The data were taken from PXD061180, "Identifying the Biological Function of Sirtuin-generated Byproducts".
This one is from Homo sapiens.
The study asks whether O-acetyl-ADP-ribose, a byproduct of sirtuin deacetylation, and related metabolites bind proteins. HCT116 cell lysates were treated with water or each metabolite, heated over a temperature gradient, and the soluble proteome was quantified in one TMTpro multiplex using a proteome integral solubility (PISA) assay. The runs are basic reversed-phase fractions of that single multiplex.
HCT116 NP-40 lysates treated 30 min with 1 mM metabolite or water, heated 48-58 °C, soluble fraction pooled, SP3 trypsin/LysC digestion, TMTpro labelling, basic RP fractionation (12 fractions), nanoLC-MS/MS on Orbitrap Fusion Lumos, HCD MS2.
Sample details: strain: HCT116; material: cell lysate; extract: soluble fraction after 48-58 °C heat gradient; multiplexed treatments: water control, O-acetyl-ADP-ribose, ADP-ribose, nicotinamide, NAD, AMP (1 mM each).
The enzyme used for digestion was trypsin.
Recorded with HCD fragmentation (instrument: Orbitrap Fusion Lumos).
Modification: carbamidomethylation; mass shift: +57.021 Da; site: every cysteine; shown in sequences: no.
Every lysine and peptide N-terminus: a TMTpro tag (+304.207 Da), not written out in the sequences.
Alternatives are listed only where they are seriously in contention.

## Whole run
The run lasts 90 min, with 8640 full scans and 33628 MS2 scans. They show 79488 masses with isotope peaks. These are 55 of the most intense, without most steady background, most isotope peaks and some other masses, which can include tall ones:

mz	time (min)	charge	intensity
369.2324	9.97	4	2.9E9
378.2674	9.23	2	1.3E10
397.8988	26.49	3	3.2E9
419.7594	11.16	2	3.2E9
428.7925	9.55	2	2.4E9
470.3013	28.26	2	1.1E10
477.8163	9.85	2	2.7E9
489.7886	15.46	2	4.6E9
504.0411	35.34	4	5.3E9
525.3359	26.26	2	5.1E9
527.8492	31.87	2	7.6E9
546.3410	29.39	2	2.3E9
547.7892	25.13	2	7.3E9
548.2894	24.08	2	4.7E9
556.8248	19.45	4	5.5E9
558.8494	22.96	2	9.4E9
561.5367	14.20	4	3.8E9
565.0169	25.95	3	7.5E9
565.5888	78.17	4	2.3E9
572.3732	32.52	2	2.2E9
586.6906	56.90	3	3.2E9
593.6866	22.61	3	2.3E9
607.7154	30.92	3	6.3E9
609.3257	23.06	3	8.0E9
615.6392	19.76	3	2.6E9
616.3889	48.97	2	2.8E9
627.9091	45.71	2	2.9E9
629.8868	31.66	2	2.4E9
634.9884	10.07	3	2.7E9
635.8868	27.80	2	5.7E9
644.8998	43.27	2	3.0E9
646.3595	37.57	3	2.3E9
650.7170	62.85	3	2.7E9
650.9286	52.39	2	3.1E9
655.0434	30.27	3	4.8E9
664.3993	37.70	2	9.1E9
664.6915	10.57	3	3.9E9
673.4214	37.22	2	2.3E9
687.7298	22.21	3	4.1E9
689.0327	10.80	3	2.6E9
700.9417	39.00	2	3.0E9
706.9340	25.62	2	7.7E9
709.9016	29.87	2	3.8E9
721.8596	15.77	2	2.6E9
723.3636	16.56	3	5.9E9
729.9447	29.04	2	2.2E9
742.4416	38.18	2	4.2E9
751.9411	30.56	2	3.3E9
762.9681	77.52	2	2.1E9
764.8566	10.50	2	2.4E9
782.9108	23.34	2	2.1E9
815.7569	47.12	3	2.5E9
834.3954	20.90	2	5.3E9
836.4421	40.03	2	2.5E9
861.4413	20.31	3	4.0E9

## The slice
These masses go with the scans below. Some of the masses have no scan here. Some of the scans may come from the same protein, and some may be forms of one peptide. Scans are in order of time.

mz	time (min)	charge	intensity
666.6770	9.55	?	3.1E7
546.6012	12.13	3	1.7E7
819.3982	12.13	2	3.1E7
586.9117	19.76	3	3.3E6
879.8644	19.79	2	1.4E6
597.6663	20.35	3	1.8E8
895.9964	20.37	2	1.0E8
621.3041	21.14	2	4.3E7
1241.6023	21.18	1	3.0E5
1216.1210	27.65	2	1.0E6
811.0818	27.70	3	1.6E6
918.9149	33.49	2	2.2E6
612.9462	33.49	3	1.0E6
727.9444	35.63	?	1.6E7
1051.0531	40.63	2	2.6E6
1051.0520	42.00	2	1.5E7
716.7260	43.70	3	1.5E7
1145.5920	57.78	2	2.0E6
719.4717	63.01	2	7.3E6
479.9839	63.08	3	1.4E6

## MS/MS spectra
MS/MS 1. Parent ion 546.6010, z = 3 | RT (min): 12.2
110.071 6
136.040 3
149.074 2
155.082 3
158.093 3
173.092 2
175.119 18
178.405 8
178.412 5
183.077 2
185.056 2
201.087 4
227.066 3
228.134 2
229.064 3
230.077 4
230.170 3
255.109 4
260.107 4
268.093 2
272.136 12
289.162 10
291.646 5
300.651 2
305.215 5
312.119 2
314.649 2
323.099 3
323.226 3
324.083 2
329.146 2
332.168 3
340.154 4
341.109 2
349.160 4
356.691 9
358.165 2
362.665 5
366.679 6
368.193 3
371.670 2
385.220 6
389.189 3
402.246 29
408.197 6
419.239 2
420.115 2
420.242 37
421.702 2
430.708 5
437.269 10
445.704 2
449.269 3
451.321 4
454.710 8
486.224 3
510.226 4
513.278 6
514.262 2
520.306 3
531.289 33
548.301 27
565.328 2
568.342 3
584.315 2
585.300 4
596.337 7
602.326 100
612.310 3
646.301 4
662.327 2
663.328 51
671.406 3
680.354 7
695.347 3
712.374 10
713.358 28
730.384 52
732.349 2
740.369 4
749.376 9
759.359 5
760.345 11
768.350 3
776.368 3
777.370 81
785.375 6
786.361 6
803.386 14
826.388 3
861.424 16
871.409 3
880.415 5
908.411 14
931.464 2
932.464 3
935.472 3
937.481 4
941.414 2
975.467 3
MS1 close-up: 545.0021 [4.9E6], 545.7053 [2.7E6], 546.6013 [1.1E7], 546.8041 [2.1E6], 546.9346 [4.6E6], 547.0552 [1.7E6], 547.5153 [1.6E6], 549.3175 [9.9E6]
Explained peaks: [(175.12, "y1 +R"), (289.16, "y2 +N"), (402.25, "y3 +L"), (531.29, "y4 +E"), (602.33, "y5 +A"), (730.38, "y6 +Q"), (861.42, "y7 +M"), (975.47, "y8 +N"), (420.24, "b1 +D"), (548.30, "b2 +Q"), (663.33, "b3 +D"), (777.37, "b4 +N"), (908.41, "b5 +M"), (158.09, "y1-NH3"), (272.14, "y2-NH3"), (385.22, "y3-NH3"), (513.28, "y4-H2O"), (514.26, "y4-NH3"), (584.32, "y5-H2O"), (585.30, "y5-NH3"), (712.37, "y6-H2O"), (713.36, "y6-NH3"), (356.69, "y6-H2O++"), (646.30, "b3-NH3"), (759.36, "b4-H2O"), (760.35, "b4-NH3"), (520.31, "a2"), (749.38, "a4"), (880.42, "a5"), (173.09, "internal AE-CO"), (183.08, "internal AE-H2O"), (201.09, "internal AE"), (228.13, "internal LN"), (230.08, "internal DN"), (260.11, "internal MQ"), (329.15, "internal QAE"), (305.22, "intact tag")]
Peptide call: DQDNMQAELNR
Assignment confidence: high, 99%
Source protein: Kinesin-1 heavy chain (KIF5B, P33176)

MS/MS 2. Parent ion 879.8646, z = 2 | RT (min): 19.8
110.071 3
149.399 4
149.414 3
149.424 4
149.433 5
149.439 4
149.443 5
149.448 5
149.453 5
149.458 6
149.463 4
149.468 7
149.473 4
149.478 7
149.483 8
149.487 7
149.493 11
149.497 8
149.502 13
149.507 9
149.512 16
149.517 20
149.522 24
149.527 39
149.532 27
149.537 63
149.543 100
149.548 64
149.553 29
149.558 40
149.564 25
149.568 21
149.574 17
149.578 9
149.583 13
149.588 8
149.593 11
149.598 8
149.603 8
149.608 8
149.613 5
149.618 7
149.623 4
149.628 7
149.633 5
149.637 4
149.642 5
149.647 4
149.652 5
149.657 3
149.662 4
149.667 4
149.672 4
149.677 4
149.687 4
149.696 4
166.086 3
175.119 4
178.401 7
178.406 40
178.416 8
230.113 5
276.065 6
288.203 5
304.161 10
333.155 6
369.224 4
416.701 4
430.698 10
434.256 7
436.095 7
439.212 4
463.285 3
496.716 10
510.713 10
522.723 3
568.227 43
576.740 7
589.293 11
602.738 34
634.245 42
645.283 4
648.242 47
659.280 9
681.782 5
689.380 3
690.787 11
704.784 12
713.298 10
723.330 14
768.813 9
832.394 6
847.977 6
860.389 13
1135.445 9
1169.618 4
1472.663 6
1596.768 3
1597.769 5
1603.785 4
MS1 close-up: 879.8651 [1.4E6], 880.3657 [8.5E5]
Explained peaks: [(166.09, "y1 +F"), (434.26, "b1 +E"), (723.33, "b3 +CE"), (860.39, "b4 +H"), (510.71, "b5++ +C"), (1135.45, "b6 +D"), (568.23, "b6++"), (648.24, "b7++ +C"), (704.78, "b8++ +L"), (768.81, "b9++ +Q"), (333.16, "y3-H2O"), (832.39, "a4"), (110.07, "imm H")]
Peptide call: ECEHCDCLQGF
Assignment confidence: fairly high, 90%
Source protein: Tubulin beta-6 chain (TUBB6, Q9BUF5)

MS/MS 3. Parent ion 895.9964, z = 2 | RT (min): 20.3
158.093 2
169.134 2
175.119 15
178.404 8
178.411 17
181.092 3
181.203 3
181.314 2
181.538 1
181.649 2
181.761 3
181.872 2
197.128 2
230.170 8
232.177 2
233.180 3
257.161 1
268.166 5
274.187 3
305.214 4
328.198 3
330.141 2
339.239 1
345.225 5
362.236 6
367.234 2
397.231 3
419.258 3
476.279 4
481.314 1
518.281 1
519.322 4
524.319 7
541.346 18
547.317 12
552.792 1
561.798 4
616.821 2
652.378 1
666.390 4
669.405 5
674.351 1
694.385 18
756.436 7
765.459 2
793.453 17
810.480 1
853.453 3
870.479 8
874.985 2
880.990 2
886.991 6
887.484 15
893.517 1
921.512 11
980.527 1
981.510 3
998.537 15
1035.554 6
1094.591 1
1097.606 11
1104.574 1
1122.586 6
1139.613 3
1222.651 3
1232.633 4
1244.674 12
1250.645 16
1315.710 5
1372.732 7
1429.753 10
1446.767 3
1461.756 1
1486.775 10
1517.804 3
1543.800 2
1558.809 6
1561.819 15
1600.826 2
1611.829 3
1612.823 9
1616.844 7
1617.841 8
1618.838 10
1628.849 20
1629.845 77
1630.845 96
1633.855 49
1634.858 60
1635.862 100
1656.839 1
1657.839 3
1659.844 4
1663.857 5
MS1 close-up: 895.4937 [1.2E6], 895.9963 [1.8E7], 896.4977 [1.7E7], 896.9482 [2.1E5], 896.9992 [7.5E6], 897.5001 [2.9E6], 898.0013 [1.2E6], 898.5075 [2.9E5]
Explained peaks: [(175.12, "y1 +R"), (274.19, "y2 +V"), (345.23, "y3 +A"), (541.35, "y5 +PV"), (669.41, "y6 +Q"), (756.44, "y7 +S"), (870.48, "y8 +N"), (998.54, "y9 +Q"), (1097.61, "y10 +V"), (1244.67, "y11 +F"), (1315.71, "y12 +A"), (1372.73, "y13 +G"), (1429.75, "y14 +G"), (362.24, "b1 +G"), (419.26, "b2 +G"), (476.28, "b3 +G"), (547.32, "b4 +A"), (694.39, "b5 +F"), (793.45, "b6 +V"), (921.51, "b7 +Q"), (1035.55, "b8 +N"), (1122.59, "b9 +S"), (1250.65, "b10 +Q"), (1446.77, "b12 +PV"), (1517.80, "b13 +A"), (158.09, "y1-NH3"), (257.16, "y2-NH3"), (328.20, "y3-NH3"), (524.32, "y5-NH3"), (652.38, "y6-NH3"), (853.45, "y8-NH3"), (980.53, "y9-H2O"), (981.51, "y9-NH3"), (1104.57, "b9-H2O"), (1232.63, "b10-H2O"), (519.32, "a4"), (666.39, "a5"), (765.46, "a6"), (893.52, "a7"), (1094.59, "a9"), (1222.65, "a10"), (886.99, "parent-H2O++"), (887.48, "parent-NH3++"), (268.17, "internal PVA"), (330.14, "internal QNS"), (367.23, "internal PVAV"), (305.21, "intact tag")]
Peptide call: GGGAFVQNSQPVAVR
Assignment confidence: high, 99%
Source protein: Kinesin-1 heavy chain (KIF5B, P33176)

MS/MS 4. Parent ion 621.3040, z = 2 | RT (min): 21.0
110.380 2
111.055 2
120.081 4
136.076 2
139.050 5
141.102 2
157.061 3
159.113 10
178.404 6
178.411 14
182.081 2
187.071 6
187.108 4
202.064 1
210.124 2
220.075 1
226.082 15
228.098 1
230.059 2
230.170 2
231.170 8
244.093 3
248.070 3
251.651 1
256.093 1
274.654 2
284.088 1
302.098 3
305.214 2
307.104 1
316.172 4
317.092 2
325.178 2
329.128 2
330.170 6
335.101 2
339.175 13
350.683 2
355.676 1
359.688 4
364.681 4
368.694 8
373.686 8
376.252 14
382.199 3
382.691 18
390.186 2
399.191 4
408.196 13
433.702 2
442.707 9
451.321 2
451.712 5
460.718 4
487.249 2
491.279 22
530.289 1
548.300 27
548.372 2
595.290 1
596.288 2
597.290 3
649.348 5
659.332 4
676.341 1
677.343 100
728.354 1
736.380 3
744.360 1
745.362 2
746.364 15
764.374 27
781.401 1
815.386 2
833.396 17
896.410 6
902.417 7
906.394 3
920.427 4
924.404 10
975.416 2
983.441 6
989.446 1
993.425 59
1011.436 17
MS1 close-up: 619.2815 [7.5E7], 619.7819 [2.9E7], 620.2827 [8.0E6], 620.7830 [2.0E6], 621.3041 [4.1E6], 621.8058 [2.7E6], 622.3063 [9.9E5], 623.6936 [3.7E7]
Explained peaks: [(231.17, "y2 +VL"), (376.25, "b1 +A"), (491.28, "b2 +D"), (548.30, "b3 +G"), (677.34, "b4 +E"), (764.37, "b5 +S"), (924.40, "b6 +C"), (1011.44, "b7 +S"), (530.29, "b3-H2O"), (659.33, "b4-H2O"), (746.36, "b5-H2O"), (906.39, "b6-H2O"), (993.43, "b7-H2O"), (649.35, "a4"), (736.38, "a5"), (896.41, "a6"), (983.44, "a7"), (159.11, "internal SV-CO"), (187.07, "internal GE"), (187.11, "internal SV"), (220.08, "internal SC-CO"), (230.06, "internal SC-H2O"), (248.07, "internal SC"), (284.09, "internal DGE-H2O"), (302.10, "internal DGE"), (317.09, "internal SCS-H2O"), (335.10, "internal SCS"), (305.21, "intact tag")]
Peptide call: ADGESCSVL
Assignment confidence: high, 99%
Source protein: Antithrombin-III (SERPINC1, P41361, Bos taurus), a common contaminant

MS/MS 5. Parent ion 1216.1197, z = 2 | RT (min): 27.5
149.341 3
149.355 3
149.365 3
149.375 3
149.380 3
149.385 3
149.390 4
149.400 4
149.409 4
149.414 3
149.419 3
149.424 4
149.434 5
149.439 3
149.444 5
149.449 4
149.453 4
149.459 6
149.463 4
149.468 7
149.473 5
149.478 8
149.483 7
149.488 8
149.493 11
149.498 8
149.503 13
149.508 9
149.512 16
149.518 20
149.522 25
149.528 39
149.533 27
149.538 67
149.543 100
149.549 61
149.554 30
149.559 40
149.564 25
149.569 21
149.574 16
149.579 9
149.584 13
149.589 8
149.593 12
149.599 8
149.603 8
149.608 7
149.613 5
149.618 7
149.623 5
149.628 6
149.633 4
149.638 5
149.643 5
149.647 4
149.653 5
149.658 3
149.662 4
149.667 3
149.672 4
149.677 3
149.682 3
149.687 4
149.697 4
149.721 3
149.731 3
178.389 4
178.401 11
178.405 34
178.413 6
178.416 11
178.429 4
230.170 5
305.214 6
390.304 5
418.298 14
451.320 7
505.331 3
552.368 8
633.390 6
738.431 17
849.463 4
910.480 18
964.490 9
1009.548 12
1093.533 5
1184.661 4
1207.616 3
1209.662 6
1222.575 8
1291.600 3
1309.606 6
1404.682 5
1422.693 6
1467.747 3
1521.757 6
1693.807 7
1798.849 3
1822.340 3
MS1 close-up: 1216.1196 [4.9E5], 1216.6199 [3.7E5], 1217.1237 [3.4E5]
Explained peaks: [(451.32, "y1 +K"), (552.37, "y2 +T"), (738.43, "y4 +GE"), (910.48, "y6 +GD"), (1009.55, "y7 +V"), (1209.66, "y9 +SI"), (1467.75, "y11 +EE"), (1798.85, "y14 +SED"), (418.30, "b1 +I"), (505.33, "b2 +S"), (633.39, "b3 +Q"), (849.46, "b5 +SE"), (964.49, "b6 +D"), (1093.53, "b7 +E"), (1222.58, "b8 +E"), (1309.61, "b9 +S"), (1422.69, "b10 +I"), (1521.76, "b11 +V"), (1693.81, "b13 +GD"), (1291.60, "b9-H2O"), (1404.68, "b10-H2O"), (390.30, "a1"), (1207.62, "parent-NH3++"), (305.21, "intact tag")]
Peptide call: ISQSEDEESIVGDGETK
Assignment confidence: high, 99%
Source protein: Stannin (SNN, O75324)

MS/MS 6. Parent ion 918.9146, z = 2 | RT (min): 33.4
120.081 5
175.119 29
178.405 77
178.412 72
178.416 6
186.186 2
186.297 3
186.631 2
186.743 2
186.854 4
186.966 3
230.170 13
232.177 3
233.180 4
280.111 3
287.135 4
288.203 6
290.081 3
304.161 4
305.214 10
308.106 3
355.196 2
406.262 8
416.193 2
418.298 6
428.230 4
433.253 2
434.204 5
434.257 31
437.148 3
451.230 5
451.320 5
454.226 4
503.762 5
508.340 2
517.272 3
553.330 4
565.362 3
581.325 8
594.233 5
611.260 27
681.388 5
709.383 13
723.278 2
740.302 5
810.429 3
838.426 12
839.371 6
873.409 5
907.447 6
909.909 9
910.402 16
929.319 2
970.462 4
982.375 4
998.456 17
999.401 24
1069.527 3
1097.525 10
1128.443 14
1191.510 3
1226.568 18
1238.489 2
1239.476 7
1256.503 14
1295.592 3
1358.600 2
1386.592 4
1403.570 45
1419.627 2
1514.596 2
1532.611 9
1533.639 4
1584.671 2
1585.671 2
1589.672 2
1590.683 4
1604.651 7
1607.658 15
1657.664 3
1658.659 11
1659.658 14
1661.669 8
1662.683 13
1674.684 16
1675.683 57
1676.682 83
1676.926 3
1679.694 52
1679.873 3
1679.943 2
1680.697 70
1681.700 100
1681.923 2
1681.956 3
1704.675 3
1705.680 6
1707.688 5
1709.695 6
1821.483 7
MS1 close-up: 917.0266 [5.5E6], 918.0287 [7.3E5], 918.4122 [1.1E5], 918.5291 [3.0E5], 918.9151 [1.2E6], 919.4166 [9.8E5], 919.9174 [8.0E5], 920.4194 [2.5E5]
Explained peaks: [(175.12, "y1 +R"), (304.16, "y2 +E"), (451.23, "y3 +F"), (611.26, "y4 +C"), (740.30, "y5 +E"), (839.37, "y6 +V"), (999.40, "y7 +C"), (1128.44, "y8 +E"), (1256.50, "y9 +Q"), (1403.57, "y10 +F"), (434.26, "b1 +E"), (581.33, "b2 +F"), (709.38, "b3 +Q"), (838.43, "b4 +E"), (998.46, "b5 +C"), (1097.53, "b6 +V"), (1226.57, "b7 +E"), (1386.59, "b8 +C"), (287.14, "y2-NH3"), (434.20, "y3-NH3"), (594.23, "y4-NH3"), (723.28, "y5-NH3"), (982.38, "y7-NH3"), (1238.49, "y9-H2O"), (1239.48, "y9-NH3"), (406.26, "a1"), (553.33, "a2"), (681.39, "a3"), (810.43, "a4"), (970.46, "a5"), (1069.53, "a6"), (1358.60, "a8"), (909.91, "parent-H2O++"), (910.40, "parent-NH3++"), (437.15, "internal ECF"), (120.08, "imm F"), (305.21, "intact tag")]
Peptide call: EFQECVECFER
Assignment confidence: high, 99%
Source protein: Tetratricopeptide repeat protein 27 (TTC27, Q6P3X3)

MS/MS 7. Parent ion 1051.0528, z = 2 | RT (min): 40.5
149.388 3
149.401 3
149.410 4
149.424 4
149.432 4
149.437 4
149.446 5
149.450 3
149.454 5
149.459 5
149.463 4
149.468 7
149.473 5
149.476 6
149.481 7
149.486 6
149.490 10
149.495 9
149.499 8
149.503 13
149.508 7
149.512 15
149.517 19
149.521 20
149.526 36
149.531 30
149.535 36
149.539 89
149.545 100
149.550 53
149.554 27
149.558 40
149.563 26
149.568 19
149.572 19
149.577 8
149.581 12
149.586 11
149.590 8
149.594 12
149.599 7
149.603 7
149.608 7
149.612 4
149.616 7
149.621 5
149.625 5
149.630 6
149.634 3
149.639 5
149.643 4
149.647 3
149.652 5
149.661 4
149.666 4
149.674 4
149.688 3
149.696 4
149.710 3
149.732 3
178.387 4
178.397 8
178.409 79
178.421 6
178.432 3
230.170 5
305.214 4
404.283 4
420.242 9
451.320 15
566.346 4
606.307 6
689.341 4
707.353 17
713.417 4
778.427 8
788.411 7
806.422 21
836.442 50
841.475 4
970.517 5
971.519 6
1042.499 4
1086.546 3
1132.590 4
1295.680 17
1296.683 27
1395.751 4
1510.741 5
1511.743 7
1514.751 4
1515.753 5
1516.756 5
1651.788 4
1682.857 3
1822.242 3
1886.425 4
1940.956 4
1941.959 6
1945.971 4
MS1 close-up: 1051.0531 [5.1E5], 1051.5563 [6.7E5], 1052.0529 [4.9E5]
Explained peaks: [(451.32, "y1 +K"), (566.35, "y2 +D"), (713.42, "y3 +F"), (841.48, "y4 +Q"), (970.52, "y5 +E"), (1295.68, "y8 +PID"), (420.24, "b1 +N[Deamidated]"), (606.31, "b3 +GE"), (707.35, "b4 +T"), (806.42, "b5 +V"), (689.34, "b4-H2O"), (788.41, "b5-H2O"), (778.43, "a5"), (305.21, "intact tag"), (971.52, "y5 isotope")]
Peptide call: N[Deamidated]GETVPIDEQFDK
Assignment confidence: fairly high, 90%
Source protein: Kinesin-1 heavy chain (KIF5B, P33176)

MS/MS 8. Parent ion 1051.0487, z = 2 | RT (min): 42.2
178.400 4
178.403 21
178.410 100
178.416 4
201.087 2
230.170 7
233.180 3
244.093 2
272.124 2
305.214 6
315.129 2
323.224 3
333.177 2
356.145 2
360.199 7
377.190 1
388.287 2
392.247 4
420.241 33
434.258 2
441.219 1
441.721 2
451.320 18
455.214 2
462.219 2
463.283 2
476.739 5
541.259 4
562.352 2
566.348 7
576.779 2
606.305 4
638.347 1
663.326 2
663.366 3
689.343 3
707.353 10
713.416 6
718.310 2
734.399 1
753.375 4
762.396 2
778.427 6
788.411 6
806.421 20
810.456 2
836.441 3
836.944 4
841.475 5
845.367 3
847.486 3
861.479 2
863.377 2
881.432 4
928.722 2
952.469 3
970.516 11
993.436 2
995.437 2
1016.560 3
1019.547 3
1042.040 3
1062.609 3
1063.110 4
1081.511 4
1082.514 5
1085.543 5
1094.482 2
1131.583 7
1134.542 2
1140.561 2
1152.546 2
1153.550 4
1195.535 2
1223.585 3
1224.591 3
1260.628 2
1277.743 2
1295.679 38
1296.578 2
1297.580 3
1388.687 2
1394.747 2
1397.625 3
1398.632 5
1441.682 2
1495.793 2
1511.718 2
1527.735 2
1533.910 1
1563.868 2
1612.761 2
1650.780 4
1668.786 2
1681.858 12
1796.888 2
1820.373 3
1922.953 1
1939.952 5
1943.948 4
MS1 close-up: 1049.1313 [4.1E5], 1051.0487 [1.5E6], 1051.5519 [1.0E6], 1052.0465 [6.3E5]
The same precursor as scan 7, but 2 min later. The peaks in common include scan 7's b4, b5, y1, y2, y3, y4, y5 and y8.
Explained peaks: [(451.32, "y1 +K"), (566.35, "y2 +D"), (713.42, "y3 +F"), (841.48, "y4 +Q"), (970.52, "y5 +E"), (1085.54, "y6 +D"), (1295.68, "y8 +PI"), (1394.75, "y9 +V"), (1495.79, "y10 +T"), (1681.86, "y12 +GE"), (420.24, "b1 +N[Deamidated]"), (606.31, "b3 +GE"), (707.35, "b4 +T"), (806.42, "b5 +V"), (1016.56, "b7 +PI"), (1131.58, "b8 +D"), (1260.63, "b9 +E"), (1388.69, "b10 +Q"), (1650.78, "b12 +FD"), (689.34, "b4-H2O"), (788.41, "b5-H2O"), (392.25, "a1"), (778.43, "a5"), (1042.04, "parent-H2O++"), (455.21, "internal PIDE"), (305.21, "intact tag")]
Peptide call: N[Deamidated]GETVPIDEQFDK
Assignment confidence: high, 99%
Source protein: Kinesin-1 heavy chain (KIF5B, P33176)

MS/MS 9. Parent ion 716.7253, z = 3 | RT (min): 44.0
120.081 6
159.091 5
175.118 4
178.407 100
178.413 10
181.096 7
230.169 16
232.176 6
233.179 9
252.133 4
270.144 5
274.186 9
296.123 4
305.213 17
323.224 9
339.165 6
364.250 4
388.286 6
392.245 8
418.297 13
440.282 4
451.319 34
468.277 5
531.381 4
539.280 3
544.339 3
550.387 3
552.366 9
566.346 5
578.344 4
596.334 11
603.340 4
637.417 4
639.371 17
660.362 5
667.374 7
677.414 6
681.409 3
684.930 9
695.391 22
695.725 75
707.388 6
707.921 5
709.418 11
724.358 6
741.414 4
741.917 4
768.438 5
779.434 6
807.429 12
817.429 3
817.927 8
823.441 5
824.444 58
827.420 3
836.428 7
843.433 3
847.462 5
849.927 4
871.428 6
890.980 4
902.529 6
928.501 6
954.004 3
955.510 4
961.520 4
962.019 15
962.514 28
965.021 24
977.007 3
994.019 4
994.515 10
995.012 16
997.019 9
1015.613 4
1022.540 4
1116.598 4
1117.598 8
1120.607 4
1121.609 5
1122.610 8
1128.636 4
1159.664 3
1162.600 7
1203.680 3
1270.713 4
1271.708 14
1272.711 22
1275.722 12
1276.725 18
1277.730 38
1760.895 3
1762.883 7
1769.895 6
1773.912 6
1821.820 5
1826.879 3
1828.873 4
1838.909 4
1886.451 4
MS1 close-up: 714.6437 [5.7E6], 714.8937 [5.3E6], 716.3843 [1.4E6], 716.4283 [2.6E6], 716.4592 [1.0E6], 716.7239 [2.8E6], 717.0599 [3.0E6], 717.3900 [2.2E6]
Explained peaks: nothing assigned
Peptide call: not identified

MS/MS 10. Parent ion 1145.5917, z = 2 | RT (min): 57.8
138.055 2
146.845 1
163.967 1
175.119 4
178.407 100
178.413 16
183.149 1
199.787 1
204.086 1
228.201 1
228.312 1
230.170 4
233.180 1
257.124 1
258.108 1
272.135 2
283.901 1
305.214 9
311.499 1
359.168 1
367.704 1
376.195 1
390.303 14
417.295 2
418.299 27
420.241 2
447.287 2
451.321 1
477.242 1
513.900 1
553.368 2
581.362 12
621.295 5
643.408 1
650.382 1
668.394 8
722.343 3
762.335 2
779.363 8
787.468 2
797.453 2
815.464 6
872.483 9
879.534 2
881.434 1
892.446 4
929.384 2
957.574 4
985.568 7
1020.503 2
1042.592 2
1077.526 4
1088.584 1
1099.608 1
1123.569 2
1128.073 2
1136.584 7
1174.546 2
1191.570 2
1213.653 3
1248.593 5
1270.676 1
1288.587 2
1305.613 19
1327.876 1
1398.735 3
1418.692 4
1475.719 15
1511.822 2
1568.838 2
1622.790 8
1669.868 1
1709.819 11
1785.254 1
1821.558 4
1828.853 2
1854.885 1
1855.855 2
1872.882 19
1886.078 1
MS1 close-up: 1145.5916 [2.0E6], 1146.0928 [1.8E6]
Explained peaks: [(175.12, "y1 +R"), (376.20, "y3 +SN"), (477.24, "y4 +T"), (621.30, "y6 +GS"), (722.34, "y7 +T"), (779.36, "y8 +G"), (892.45, "y9 +L"), (1020.50, "y10 +Q"), (1077.53, "y11 +G"), (1191.57, "y12 +N"), (1248.59, "y13 +G"), (1305.61, "y14 +G"), (1418.69, "y15 +L"), (1475.72, "y16 +G"), (1622.79, "y17 +F"), (1709.82, "y18 +S"), (1872.88, "y19 +Y"), (418.30, "b1 +I"), (581.36, "b2 +Y"), (668.39, "b3 +S"), (815.46, "b4 +F"), (872.48, "b5 +G"), (985.57, "b6 +L"), (1042.59, "b7 +G"), (1099.61, "b8 +G"), (1213.65, "b9 +N"), (1270.68, "b10 +G"), (1398.74, "b11 +Q"), (1511.82, "b12 +L"), (1568.84, "b13 +G"), (272.14, "y2-NH3"), (359.17, "y3-NH3"), (762.34, "y8-NH3"), (1174.55, "y12-NH3"), (1288.59, "y14-NH3"), (1854.89, "y19-H2O"), (1855.86, "y19-NH3"), (650.38, "b3-H2O"), (797.45, "b4-H2O"), (390.30, "a1"), (553.37, "a2"), (787.47, "a4"), (957.57, "a6"), (1136.58, "parent-H2O++"), (305.21, "intact tag")]
Peptide call: IYSFGLGGNGQLGTGSTSNR
Assignment confidence: high, 99%
Source protein: Probable E3 ubiquitin-protein ligase HERC4 (HERC4, Q5GLZ8)

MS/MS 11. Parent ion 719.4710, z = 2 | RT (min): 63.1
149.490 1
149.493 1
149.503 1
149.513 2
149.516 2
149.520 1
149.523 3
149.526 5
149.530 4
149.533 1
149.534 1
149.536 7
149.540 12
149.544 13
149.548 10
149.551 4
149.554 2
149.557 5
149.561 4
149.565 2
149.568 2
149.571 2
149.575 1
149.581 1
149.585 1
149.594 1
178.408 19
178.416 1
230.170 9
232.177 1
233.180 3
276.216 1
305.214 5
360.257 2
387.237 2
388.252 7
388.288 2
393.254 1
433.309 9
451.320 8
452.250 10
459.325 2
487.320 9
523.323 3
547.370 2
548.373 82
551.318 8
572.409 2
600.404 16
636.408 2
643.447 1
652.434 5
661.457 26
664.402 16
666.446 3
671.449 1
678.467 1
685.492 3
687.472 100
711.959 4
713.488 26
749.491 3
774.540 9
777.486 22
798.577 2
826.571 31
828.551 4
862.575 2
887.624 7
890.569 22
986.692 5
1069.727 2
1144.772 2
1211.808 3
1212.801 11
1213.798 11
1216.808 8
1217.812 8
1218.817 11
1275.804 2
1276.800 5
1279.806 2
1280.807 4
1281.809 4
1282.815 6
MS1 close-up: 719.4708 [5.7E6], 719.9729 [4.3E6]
Explained peaks: [(451.32, "y1 +K"), (548.37, "y2 +P"), (661.46, "y3 +L"), (774.54, "y4 +I"), (887.62, "y5 +L"), (986.69, "y6 +V"), (452.25, "b1 +M[Oxidation]"), (551.32, "b2 +V"), (664.40, "b3 +L"), (777.49, "b4 +I"), (890.57, "b5 +L"), (433.31, "y1-H2O"), (643.45, "y3-H2O"), (487.32, "b2-CH4SO"), (600.40, "b3-CH4SO"), (713.49, "b4-CH4SO"), (826.57, "b5-CH4SO"), (523.32, "a2"), (636.41, "a3"), (749.49, "a4"), (862.58, "a5"), (687.47, "parent-CH4SO++"), (305.21, "intact tag")]
Peptide call: M[Oxidation]VLILPK
Assignment confidence: high, 99%
Source protein: Antithrombin-III (SERPINC1, P41361, Bos taurus), a common contaminant

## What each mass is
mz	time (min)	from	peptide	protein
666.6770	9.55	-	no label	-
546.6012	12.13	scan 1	DQDNMQAELNR	KIF5B
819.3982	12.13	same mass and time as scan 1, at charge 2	DQDNMQAELNR	KIF5B
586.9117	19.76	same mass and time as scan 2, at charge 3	ECEHCDCLQGF	TUBB6
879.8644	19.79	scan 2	ECEHCDCLQGF	TUBB6
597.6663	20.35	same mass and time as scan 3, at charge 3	GGGAFVQNSQPVAVR	KIF5B
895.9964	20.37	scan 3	GGGAFVQNSQPVAVR	KIF5B
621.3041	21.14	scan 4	ADGESCSVL	SERPINC1 of Bos taurus, a contaminant
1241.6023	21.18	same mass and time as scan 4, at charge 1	ADGESCSVL	SERPINC1 of Bos taurus, a contaminant
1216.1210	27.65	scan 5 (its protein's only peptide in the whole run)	ISQSEDEESIVGDGETK	SNN (rests on one peptide)
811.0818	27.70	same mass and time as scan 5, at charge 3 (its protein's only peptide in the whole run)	ISQSEDEESIVGDGETK	SNN (rests on one peptide)
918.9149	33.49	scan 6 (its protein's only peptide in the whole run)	EFQECVECFER	TTC27 (rests on one peptide)
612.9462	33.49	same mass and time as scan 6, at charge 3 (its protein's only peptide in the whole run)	EFQECVECFER	TTC27 (rests on one peptide)
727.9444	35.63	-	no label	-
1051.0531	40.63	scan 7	N[Deamidated]GETVPIDEQFDK	KIF5B
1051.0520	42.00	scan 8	N[Deamidated]GETVPIDEQFDK	KIF5B
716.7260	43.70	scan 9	no label	-
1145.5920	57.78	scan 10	IYSFGLGGNGQLGTGSTSNR	HERC4
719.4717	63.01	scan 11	M[Oxidation]VLILPK	SERPINC1 of Bos taurus, a contaminant
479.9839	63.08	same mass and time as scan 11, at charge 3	M[Oxidation]VLILPK	SERPINC1 of Bos taurus, a contaminant

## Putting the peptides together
- Scans 1, 3, 7 and 8: 3 peptides of Kinesin-1 heavy chain (KIF5B, P33176). These scans cover residues 370-382, 466-476 and 942-956 of its 963 residues.
- Scans 4 and 11: 2 peptides of Antithrombin-III (SERPINC1, P41361, Bos taurus), a common contaminant. These scans cover residues 275-283 and 314-320 of its 465 residues.